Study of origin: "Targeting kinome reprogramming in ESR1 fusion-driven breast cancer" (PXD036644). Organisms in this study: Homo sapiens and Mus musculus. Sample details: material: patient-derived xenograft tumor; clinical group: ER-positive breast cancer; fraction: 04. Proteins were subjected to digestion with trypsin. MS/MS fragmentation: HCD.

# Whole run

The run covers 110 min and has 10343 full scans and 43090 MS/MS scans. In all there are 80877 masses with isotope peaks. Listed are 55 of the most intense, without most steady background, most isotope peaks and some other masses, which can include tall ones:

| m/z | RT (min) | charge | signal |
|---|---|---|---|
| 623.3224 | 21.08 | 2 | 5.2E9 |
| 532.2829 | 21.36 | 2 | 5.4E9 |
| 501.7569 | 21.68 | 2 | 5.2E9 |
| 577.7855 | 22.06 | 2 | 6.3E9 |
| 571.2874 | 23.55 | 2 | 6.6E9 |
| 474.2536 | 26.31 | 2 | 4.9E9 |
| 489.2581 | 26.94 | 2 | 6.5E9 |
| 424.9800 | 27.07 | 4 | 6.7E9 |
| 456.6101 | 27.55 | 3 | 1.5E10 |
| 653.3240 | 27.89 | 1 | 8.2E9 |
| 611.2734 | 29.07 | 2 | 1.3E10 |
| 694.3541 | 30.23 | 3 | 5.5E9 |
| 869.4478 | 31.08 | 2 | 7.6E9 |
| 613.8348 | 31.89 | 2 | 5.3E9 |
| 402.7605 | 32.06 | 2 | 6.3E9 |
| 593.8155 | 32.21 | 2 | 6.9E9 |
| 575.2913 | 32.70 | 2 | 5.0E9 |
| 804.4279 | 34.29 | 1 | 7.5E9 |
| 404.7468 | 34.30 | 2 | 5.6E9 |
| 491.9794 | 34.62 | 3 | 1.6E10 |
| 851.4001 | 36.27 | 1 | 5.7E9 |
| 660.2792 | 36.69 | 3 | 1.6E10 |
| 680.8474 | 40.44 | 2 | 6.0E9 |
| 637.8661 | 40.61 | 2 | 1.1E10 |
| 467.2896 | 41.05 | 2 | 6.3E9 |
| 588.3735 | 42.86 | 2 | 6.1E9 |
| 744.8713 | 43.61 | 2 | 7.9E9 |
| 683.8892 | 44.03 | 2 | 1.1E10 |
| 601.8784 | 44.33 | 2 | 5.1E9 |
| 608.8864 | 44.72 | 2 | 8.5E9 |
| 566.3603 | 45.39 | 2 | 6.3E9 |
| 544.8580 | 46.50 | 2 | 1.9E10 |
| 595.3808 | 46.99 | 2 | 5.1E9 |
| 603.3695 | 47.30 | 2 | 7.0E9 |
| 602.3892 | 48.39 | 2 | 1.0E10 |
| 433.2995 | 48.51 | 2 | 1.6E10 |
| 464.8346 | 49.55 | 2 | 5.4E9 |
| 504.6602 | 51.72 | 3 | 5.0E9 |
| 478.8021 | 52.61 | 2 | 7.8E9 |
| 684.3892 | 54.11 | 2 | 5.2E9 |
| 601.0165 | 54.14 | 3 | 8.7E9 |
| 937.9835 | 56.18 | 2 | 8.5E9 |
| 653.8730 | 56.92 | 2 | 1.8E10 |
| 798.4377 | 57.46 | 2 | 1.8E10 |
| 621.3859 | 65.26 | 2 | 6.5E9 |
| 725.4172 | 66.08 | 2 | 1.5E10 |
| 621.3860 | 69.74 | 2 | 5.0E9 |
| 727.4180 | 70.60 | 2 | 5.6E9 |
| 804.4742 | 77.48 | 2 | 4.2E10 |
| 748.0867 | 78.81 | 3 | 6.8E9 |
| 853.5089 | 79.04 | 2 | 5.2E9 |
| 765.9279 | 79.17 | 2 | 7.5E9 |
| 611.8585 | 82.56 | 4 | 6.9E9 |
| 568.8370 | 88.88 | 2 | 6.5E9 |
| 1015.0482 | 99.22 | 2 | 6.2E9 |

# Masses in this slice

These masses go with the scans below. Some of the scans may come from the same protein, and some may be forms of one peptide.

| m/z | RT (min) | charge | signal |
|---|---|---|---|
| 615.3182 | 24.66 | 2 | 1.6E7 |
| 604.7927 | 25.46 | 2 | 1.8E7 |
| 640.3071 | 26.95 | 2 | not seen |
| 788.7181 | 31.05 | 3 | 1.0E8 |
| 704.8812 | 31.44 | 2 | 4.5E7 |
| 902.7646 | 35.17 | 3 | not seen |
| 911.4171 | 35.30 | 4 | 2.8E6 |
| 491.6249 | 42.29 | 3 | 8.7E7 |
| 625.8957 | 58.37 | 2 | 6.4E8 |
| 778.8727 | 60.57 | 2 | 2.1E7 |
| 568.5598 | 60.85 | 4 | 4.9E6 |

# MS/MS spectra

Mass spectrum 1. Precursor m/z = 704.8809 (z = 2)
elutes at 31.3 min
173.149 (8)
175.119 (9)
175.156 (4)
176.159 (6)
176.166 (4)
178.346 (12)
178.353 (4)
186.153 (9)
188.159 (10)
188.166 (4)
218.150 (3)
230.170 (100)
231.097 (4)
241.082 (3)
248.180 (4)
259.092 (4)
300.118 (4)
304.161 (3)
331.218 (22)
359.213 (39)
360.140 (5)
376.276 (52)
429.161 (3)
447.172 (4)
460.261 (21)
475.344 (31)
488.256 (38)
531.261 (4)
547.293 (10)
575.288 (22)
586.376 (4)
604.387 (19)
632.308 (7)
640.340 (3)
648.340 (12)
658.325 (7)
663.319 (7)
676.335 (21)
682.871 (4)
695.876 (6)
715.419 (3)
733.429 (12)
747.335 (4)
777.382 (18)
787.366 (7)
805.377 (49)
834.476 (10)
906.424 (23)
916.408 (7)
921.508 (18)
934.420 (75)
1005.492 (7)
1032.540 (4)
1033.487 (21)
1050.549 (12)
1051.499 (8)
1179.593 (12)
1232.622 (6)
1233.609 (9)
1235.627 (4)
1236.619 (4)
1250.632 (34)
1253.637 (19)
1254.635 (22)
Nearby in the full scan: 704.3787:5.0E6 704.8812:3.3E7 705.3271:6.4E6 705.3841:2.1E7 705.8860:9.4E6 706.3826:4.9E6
Identified fragments:
y1+ +K[+229.1629] 376.276
y2+ +V 475.344
y3+ +E 604.387
y4+ +E 733.429
y5+ +T 834.476
y6+ +S 921.508
y7+ +E 1050.549
b1+ +[+229.1629]-E 359.213
b2+ +E 488.256
b3+ +S 575.288
b4+ +T 676.335
b5+ +E 805.377
b6+ +E 934.420
b7+ +V 1033.487
y3-H2O+ 586.376
y4-H2O+ 715.419
y7-H2O+ 1032.540
b4-H2O+ 658.325
b5-H2O+ 787.366
b6-H2O+ 916.408
a1+ 331.218
a2+ 460.261
a3+ 547.293
a4+ 648.340
a5+ 777.382
a6+ 906.424
a7+ 1005.492
p-H2O++ 695.876
int TE 231.097
int EE-H2O 241.082
int EE 259.092
int TEE 360.140
int ESTE 447.172
whole tag 230.170
Peptide call: [+229.1629]-EESTEEVK[+229.1629]
Estimated probability: 0.99
Protein: Peptidyl-prolyl cis-trans isomerase FKBP7 (Fkbp7, O54998, Mus musculus)
Probable co-eluting peptide: [+229.1629]-ADDTDSQSWR/2 at m/z 705.33, with y1+ 175.119, b3+ 531.261, b4+ 632.308, y5+ 663.319, b5+ 747.335

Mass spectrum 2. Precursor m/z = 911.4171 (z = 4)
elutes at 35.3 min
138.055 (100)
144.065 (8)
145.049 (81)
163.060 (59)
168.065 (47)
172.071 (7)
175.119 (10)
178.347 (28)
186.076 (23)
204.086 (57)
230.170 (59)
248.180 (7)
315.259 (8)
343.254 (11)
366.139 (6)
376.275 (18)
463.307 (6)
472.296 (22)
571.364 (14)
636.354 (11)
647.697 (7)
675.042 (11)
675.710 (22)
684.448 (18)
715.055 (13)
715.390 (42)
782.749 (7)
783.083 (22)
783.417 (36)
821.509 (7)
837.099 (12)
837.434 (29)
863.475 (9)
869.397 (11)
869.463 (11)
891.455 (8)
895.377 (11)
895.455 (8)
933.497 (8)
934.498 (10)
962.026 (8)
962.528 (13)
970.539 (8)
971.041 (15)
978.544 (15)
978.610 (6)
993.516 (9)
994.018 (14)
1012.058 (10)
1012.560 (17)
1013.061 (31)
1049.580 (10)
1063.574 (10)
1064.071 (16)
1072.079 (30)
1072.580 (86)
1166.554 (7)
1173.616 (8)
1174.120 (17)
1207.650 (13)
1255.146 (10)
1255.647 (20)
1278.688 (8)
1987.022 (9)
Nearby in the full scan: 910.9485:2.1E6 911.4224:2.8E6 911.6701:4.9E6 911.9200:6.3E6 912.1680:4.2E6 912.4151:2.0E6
Identified fragments:
y1+ +K[+229.1629] 376.275
y2+ +S 463.307
b1+ +[+229.1629]-I 343.254
b2+ +E 472.296
b3+ +V 571.364
b4+ +L 684.448
b5+ +H 821.509
a1+ 315.259
ox HexNAc fragment 138.055
ox HexNAc fragment 144.065
ox HexNAc-2H2O 168.065
ox HexNAc-H2O 186.076
ox HexNAc 204.086
ox HexHexNAc 366.139
Y1+++ 715.055
Y2+++ 782.749
Y0++ 970.539
Y1++ 1072.079
Y2++ 1173.616
whole tag 230.170
Y0++ M+1 971.041
Y2++ M+1 1174.120
Peptide call: [+229.1629]-IEVLHRPEN[+1702.5813]C[+57.0215]SK[+229.1629]
Estimated probability: 0.90
Protein: Peptidyl-prolyl cis-trans isomerase FKBP7 (Fkbp7, O54998, Mus musculus)

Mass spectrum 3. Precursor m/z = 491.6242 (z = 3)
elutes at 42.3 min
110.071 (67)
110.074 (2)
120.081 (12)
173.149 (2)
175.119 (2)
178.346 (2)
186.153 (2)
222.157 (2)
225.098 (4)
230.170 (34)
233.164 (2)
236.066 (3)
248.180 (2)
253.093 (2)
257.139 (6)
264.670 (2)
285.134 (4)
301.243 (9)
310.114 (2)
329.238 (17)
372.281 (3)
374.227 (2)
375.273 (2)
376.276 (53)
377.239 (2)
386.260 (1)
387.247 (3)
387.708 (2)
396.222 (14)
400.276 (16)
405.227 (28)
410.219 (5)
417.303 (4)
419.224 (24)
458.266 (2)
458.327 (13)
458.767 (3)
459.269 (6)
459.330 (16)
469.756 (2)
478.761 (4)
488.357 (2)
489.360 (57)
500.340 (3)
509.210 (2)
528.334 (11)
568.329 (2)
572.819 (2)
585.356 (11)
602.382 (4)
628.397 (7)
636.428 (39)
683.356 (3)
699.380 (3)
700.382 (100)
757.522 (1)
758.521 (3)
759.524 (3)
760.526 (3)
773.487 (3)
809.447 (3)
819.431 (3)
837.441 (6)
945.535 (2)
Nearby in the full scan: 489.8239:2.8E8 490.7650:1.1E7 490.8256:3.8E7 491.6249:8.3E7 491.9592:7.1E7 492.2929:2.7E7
Identified fragments:
y1+ +K[+229.1629] 376.276
y2+ +I 489.360
y3+ +F 636.428
y4+ +H 773.487
y4++ 387.247
y6+ +GD 945.535
y8++ +AQ 572.819
b1+ +[+229.1629]-V 329.238
b2+ +A 400.276
b3+ +Q 528.334
b4+ +G 585.356
b5+ +D 700.382
b6+ +H 837.441
b6++ 419.224
b4-NH3+ 568.329
b5-NH3+ 683.356
b6-H2O+ 819.431
b6-H2O++ 410.219
a1+ 301.243
a2+ 372.281
a3+ 500.340
a6+ 809.447
int DH-CO 225.098
int DH 253.093
int HF-CO 257.139
int HF 285.134
int GDH 310.114
imm H 110.071
imm F 120.081
whole tag 230.170
Peptide call: [+229.1629]-VAQGDHFIK[+229.1629]
Estimated probability: 0.99
Protein: Thioredoxin domain-containing protein 5 (TXNDC5, Q8NBS9, Homo sapiens)

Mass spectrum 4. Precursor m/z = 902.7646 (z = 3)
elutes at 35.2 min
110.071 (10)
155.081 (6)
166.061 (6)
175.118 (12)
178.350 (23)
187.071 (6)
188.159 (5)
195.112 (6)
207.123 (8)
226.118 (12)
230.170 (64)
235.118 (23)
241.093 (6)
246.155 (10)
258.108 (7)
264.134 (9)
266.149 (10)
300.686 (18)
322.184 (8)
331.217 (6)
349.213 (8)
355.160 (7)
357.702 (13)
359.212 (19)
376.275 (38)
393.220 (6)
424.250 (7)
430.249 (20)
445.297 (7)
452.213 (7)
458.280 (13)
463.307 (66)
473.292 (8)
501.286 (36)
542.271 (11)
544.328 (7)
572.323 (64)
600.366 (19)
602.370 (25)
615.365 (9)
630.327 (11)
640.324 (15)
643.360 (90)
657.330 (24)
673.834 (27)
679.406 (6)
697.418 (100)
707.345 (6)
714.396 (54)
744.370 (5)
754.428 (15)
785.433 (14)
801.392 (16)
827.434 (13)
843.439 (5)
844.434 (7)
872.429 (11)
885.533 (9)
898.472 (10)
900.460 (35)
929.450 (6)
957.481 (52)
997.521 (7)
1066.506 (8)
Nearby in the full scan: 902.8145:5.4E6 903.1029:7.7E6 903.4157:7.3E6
Identified fragments:
y1+ +K[+229.1629] 376.275
y2+ +S 463.307
y3+ +H 600.366
y3++ 300.686
y4+ +P 697.418
y4++ 349.213
y7+ +GQD 997.521
b1+ +[+229.1629]-E 359.212
b2+ +A 430.249
b3+ +A 501.286
b4+ +A 572.323
b5+ +A 643.360
b6+ +A 714.396
b7+ +A 785.433
b8+ +D 900.460
b9+ +G 957.481
y2-H2O+ 445.297
y4-H2O+ 679.406
a1+ 331.217
a3+ 473.292
a4+ 544.328
a5+ 615.365
int GP 155.081
int AD 187.071
int PP 195.112
int PH-CO 207.123
int PH 235.118
int AAD 258.108
int PPA 266.149
int PAAD 355.160
int PPAAD 452.213
imm H 110.071
whole tag 230.170
Peptide call: [+229.1629]-EAAAAAADGPPAADGEDGQDPHSK[+229.1629]
Estimated probability: 0.90
Protein: Thioredoxin domain-containing protein 5 (TXNDC5, Q8NBS9, Homo sapiens)

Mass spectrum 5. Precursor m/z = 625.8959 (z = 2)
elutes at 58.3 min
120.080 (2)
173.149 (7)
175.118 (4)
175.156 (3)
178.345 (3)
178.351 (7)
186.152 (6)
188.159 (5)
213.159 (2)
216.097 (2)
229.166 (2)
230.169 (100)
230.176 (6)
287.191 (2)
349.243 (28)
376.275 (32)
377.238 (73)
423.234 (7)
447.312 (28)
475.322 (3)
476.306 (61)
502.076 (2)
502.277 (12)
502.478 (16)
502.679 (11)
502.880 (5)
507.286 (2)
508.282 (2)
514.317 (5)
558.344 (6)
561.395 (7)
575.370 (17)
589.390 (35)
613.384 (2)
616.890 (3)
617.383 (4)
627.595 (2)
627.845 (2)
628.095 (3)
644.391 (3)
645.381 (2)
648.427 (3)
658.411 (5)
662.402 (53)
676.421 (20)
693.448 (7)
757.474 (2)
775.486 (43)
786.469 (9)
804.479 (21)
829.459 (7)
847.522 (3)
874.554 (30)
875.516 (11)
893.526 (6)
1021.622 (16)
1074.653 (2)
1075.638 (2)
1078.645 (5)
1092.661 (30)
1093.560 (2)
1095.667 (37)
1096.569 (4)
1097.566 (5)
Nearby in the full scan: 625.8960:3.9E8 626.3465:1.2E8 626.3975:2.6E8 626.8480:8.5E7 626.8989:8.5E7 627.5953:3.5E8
Identified fragments:
y1+ +K[+229.1629] 376.275
y2+ +A 447.312
y3+ +Q 575.370
y4+ +S 662.402
y5+ +L 775.486
y6+ +V 874.554
b1+ +[+229.1629]-F 377.238
b2+ +V 476.306
b3+ +L 589.390
b4+ +S 676.421
b5+ +Q 804.479
b6+ +A 875.516
y3-NH3+ 558.344
y4-H2O+ 644.391
y4-NH3+ 645.381
y5-H2O+ 757.474
b4-H2O+ 658.411
b5-H2O+ 786.469
a1+ 349.243
a3+ 561.395
a4+ 648.427
a6+ 847.522
p-H2O++ 616.890
p-NH3++ 617.383
int VL 213.159
int SQ 216.097
imm F 120.080
whole tag 230.169
Peptide call: [+229.1629]-FVLSQAK[+229.1629]
Estimated probability: 0.99
Protein: Thioredoxin domain-containing protein 5 (TXNDC5, Q8NBS9, Homo sapiens)

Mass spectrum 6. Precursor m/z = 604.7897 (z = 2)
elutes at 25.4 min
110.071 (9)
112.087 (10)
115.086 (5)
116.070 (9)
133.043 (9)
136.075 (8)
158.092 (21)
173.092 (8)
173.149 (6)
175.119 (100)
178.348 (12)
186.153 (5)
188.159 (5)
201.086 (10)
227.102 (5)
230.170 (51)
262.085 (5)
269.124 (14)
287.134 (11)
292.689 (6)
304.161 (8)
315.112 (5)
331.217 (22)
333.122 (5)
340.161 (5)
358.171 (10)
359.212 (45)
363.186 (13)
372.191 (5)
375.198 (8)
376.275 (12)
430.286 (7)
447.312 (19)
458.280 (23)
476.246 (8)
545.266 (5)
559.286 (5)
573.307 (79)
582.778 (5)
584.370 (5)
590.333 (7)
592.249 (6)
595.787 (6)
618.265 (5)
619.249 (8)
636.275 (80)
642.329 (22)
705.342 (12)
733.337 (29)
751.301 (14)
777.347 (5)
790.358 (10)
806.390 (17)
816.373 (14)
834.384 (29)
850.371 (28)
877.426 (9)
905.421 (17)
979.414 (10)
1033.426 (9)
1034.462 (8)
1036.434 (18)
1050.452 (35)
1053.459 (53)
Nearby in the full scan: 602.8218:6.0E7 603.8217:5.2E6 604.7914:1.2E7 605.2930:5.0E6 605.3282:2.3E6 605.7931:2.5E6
Identified fragments:
y1+ +R 175.119
y2+ +E 304.161
y3+ +A 375.198
y4+ +T 476.246
y5+ +C[+57.0215] 636.275
y6+ +D 751.301
y7+ +V 850.371
b1+ +[+229.1629]-E 359.212
b2+ +V 458.280
b3+ +D 573.307
b4+ +C[+57.0215] 733.337
b5+ +T 834.384
b6+ +A 905.421
b7+ +E 1034.462
y1-NH3+ 158.092
y2-NH3+ 287.134
y3-NH3+ 358.171
y5-H2O+ 618.265
y5-NH3+ 619.249
b5-H2O+ 816.373
a1+ 331.217
a2+ 430.286
a4+ 705.342
a5+ 806.390
a6+ 877.426
p-H2O++ 595.787
int TA 173.092
int AE 201.086
int C[+57.0215]T 262.085
int C[+57.0215]TA-H2O 315.112
int C[+57.0215]TA 333.122
imm R-NH3 112.087
imm C(cam) 133.043
whole tag 230.170
Peptide call: [+229.1629]-EVDC[+57.0215]TAER
Estimated probability: 0.99
Protein: Thioredoxin domain-containing protein 5 (TXNDC5, Q8NBS9, Homo sapiens)

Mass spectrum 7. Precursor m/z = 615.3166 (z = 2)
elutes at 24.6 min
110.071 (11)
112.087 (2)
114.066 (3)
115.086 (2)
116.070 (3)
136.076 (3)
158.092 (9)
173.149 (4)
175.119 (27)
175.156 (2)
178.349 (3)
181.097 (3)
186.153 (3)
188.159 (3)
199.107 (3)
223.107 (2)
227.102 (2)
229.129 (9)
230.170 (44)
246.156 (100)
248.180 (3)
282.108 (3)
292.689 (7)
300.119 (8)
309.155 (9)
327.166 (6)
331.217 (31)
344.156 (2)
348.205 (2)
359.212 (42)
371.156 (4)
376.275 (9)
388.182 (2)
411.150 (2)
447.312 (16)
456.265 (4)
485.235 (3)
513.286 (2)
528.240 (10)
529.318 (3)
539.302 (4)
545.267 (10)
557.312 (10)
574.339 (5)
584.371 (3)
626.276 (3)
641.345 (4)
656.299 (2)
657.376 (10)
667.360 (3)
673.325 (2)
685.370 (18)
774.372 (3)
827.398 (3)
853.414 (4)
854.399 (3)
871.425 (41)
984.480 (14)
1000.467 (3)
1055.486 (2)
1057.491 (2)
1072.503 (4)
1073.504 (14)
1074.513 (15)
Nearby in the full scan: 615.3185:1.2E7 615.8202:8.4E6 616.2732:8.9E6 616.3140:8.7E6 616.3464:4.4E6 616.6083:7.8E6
Identified fragments:
y1+ +R 175.119
y2+ +A 246.156
y5+ +PSD 545.267
y6+ +Q 673.325
y7+ +T 774.372
y8+ +P 871.425
b1+ +[+229.1629]-E 359.212
b2+ +P 456.265
b3+ +T 557.312
b4+ +Q 685.370
b7+ +PSD 984.480
y1-NH3+ 158.092
y2-NH3+ 229.129
y3-NH3+ 344.156
y5-NH3+ 528.240
y6-NH3+ 656.299
y8-H2O+ 853.414
y8-NH3+ 854.399
b3-H2O+ 539.302
b4-H2O+ 667.360
a1+ 331.217
a3+ 529.318
a4+ 657.376
int PT-H2O 181.097
int PT 199.107
int PSD-H2O 282.108
int PSD 300.119
int PTQ-H2O 309.155
int PTQ 327.166
int PSDA 371.156
int PTQPSD 626.276
imm R-NH3 112.087
whole tag 230.170
Peptide call: [+229.1629]-EPTQPSDAR
Estimated probability: 0.99
Protein: NUAK family SNF1-like kinase 1 (NUAK1, O60285, Homo sapiens)

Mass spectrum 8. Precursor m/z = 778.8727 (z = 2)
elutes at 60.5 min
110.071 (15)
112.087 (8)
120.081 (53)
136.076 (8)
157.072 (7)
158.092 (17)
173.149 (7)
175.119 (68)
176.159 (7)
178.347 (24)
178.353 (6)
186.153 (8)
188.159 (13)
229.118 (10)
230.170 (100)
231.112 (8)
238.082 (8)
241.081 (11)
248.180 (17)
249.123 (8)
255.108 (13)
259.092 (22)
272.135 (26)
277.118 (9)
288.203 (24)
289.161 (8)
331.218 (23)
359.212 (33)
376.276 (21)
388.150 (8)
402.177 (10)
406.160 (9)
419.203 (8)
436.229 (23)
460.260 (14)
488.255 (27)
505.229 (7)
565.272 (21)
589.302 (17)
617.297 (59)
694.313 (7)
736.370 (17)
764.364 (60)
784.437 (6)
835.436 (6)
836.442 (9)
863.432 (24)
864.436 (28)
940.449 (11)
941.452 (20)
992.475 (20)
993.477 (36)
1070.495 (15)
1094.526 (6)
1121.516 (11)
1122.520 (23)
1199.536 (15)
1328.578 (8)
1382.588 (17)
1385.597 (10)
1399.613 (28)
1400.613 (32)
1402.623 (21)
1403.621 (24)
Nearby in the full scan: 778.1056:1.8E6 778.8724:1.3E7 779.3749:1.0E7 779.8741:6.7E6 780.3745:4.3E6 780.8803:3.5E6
Identified fragments:
y1+ +R 175.119
y2+ +N 289.161
y3+ +F 436.229
y4+ +E 565.272
y5+ +E 694.313
y7+ +FV 940.449
b1+ +[+229.1629]-E 359.212
b2+ +E 488.255
b3+ +E 617.297
b4+ +F 764.364
b5+ +V 863.432
b6+ +E 992.475
b7+ +E 1121.516
y1-NH3+ 158.092
y2-NH3+ 272.135
y3-NH3+ 419.203
a1+ 331.218
a2+ 460.260
a3+ 589.302
a4+ 736.370
a5+ 835.436
int VE 229.118
int EE-H2O 241.081
int EF-CO 249.123
int EE 259.092
int EF 277.118
int EEF-H2O 388.150
int EEF 406.160
int EEFV 505.229
imm R-NH3 112.087
imm F 120.081
whole tag 230.170
Peptide call: [+229.1629]-EEEFVEEFNR
Estimated probability: 0.99
Protein: E3 ubiquitin-protein ligase XIAP (XIAP, P98170, Homo sapiens)

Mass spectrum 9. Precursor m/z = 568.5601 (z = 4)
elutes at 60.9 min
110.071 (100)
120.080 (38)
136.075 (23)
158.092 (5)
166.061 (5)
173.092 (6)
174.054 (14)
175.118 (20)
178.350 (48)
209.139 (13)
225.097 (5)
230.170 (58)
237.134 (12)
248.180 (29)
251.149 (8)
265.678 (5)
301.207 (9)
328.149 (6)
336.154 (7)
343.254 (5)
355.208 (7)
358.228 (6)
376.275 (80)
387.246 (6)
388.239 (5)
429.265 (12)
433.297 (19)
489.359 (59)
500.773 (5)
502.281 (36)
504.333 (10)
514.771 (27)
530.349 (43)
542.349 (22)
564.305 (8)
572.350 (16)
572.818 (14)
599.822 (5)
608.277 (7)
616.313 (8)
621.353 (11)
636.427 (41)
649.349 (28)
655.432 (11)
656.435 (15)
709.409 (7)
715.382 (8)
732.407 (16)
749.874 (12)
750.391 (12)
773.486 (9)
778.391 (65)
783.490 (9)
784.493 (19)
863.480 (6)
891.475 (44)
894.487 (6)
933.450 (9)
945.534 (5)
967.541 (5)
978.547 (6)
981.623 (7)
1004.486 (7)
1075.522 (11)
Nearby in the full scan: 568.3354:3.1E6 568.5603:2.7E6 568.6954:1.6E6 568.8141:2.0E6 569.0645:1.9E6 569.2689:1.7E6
Compared with scan 3, this peptide measures about 798.36 Da heavier. Recurring here: that scan's y1+, y2+, y3+, y4+, y4++, y6+ and y8++.
Identified fragments:
y1+ +K[+229.1629] 376.275
y2+ +I 489.359
y3+ +F 636.427
y4+ +H 773.486
y4++ 387.246
y6+ +GD 945.534
y8++ +AQ 572.818
b1+ +[+229.1629]-A 301.207
b2+ +S 388.239
b3+ +N 502.281
b4+ +F 649.349
b5+ +E 778.391
b6+ +L 891.475
b7++ +H 514.771
b8++ +V 564.305
b9++ +A 599.822
b12++ +QGD 749.874
a4+ 621.353
a5+ 750.391
a6+ 863.480
int HV-CO 209.139
int HV 237.134
int LH 251.149
imm H 110.071
imm F 120.080
whole tag 230.170
Peptide call: [+229.1629]-ASNFELHVAQGDHFIK[+229.1629]
Estimated probability: 0.99
Protein: Thioredoxin domain-containing protein 5 (TXNDC5, Q8NBS9, Homo sapiens)

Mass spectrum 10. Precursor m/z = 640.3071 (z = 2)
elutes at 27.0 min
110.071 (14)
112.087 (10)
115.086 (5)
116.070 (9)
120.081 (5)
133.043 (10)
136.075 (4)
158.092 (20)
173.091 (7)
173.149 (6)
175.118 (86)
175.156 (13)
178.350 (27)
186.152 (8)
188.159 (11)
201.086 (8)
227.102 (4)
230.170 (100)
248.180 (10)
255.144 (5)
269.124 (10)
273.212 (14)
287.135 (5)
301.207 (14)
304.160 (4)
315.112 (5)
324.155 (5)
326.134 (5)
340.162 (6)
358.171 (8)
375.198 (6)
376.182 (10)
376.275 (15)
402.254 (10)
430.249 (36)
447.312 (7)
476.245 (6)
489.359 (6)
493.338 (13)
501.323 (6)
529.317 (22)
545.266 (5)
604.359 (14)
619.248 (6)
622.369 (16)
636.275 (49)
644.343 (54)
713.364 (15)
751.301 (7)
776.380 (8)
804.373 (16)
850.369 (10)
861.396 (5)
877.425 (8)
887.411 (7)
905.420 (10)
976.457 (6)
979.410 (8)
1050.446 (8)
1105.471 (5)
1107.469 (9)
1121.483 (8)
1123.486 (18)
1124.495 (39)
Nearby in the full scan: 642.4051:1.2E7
Against scan 6, this peptide measures about 71.03 Da heavier. The peaks in common include that scan's y1+, y2+, y3+, y4+, y5+, y6+ and y7+. Shifted by that mass: that scan's b1+ to 430.249 (b2+ here), b2+ to 529.317 (b3+ here), b3+ to 644.343 (b4+ here), b4+ to 804.373 (b5+ here), b5+ to 905.420 (b6+ here).
Identified fragments:
y1+ +R 175.118
y2+ +E 304.160
y3+ +A 375.198
y4+ +T 476.245
y5+ +C[+57.0215] 636.275
y6+ +D 751.301
y7+ +V 850.369
y8+ +E 979.410
b1+ +[+229.1629]-A 301.207
b2+ +E 430.249
b3+ +V 529.317
b4+ +D 644.343
b5+ +C[+57.0215] 804.373
b6+ +T 905.420
b7+ +A 976.457
y1-NH3+ 158.092
y2-NH3+ 287.135
y3-NH3+ 358.171
y5-NH3+ 619.248
b6-H2O+ 887.411
a1+ 273.212
a2+ 402.254
a3+ 501.323
a5+ 776.380
a6+ 877.425
int TA 173.091
int AE 201.086
imm R-NH3 112.087
imm C(cam) 133.043
whole tag 230.170
Peptide call: [+229.1629]-AEVDC[+57.0215]TAER
Estimated probability: 0.99
Protein: Thioredoxin domain-containing protein 5 (TXNDC5, Q8NBS9, Homo sapiens)

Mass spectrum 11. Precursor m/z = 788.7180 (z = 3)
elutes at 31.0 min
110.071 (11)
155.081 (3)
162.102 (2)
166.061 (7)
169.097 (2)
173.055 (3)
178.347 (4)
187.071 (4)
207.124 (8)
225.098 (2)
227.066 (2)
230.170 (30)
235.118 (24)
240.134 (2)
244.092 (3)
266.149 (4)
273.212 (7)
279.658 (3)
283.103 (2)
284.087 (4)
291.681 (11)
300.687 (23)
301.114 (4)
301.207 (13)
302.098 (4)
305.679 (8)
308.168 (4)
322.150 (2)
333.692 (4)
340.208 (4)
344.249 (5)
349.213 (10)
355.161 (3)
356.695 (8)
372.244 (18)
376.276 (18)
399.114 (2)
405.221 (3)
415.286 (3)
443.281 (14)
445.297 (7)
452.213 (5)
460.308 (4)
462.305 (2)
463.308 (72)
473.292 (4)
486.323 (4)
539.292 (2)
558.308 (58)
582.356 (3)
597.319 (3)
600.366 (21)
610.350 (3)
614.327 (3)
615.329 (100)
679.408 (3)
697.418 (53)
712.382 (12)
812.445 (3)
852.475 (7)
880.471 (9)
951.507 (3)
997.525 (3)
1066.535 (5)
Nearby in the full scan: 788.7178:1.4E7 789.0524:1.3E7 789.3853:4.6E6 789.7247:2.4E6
Against scan 4, this peptide measures about 342.14 Da lighter. The peaks in common include scan 4's y1+, y2+, y3+, y3++, y4+, y4++ and y7+. Moved by the same mass: that scan's b7+ to 443.281 (b3+ here), b8+ to 558.308 (b4+ here), b9+ to 615.329 (b5+ here).
Identified fragments:
y1+ +K[+229.1629] 376.276
y2+ +S 463.308
y3+ +H 600.366
y3++ 300.687
y4+ +P 697.418
y4++ 349.213
y5+ +D 812.445
y7+ +GQ 997.525
b1+ +[+229.1629]-A 301.207
b2+ +A 372.244
b3+ +A 443.281
b4+ +D 558.308
b5+ +G 615.329
b6+ +P 712.382
b8+ +PA 880.471
b9+ +A 951.507
b10+ +D 1066.535
y2-H2O+ 445.297
y3-H2O+ 582.356
y3-H2O++ 291.681
y4-H2O+ 679.408
y4-H2O++ 340.208
b5-H2O+ 597.319
a1+ 273.212
a2+ 344.249
a3+ 415.286
a8+ 852.475
int GP 155.081
int PA 169.097
int DG 173.055
int AD 187.071
int PH-CO 207.124
int HS 225.098
int PH 235.118
int PAA 240.134
int QD 244.092
int PPA 266.149
int DGE-H2O 284.087
int DGQ 301.114
int DGE 302.098
int PHS 322.150
int PAAD 355.161
int PPAAD 452.213
imm H 110.071
whole tag 230.170
Peptide call: [+229.1629]-AAADGPPAADGEDGQDPHSK[+229.1629]
Estimated probability: 0.99
Protein: Thioredoxin domain-containing protein 5 (TXNDC5, Q8NBS9, Homo sapiens)

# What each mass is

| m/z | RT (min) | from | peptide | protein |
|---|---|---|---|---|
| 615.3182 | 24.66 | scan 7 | [+229.1629]-EPTQPSDAR | NUAK1 |
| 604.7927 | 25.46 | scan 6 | [+229.1629]-EVDC[+57.0215]TAER | TXNDC5 |
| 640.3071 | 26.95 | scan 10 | [+229.1629]-AEVDC[+57.0215]TAER | TXNDC5 |
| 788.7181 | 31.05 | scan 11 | [+229.1629]-AAADGPPAADGEDGQDPHSK[+229.1629] | TXNDC5 |
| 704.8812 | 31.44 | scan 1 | [+229.1629]-EESTEEVK[+229.1629] | Fkbp7 |
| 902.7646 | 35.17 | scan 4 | [+229.1629]-EAAAAAADGPPAADGEDGQDPHSK[+229.1629] | TXNDC5 |
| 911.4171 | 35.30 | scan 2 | [+229.1629]-IEVLHRPEN[+1702.5813]C[+57.0215]SK[+229.1629] | Fkbp7 |
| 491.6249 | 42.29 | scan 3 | [+229.1629]-VAQGDHFIK[+229.1629] | TXNDC5 |
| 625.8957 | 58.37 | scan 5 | [+229.1629]-FVLSQAK[+229.1629] | TXNDC5 |
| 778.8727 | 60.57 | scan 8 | [+229.1629]-EEEFVEEFNR | XIAP |
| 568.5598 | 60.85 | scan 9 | [+229.1629]-ASNFELHVAQGDHFIK[+229.1629] | TXNDC5 |

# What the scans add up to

- Scans 1 and 2: 2 peptides of Peptidyl-prolyl cis-trans isomerase FKBP7 (Fkbp7, O54998, Mus musculus). These scans cover residues 25-44 of its 218 residues.
- Scans 3, 4, 5, 6, 9, 10 and 11: 7 peptides of Thioredoxin domain-containing protein 5 (TXNDC5, Q8NBS9, Homo sapiens). These scans cover residues 40-63, 196-211, 377-385 and 423-429 of its 432 residues.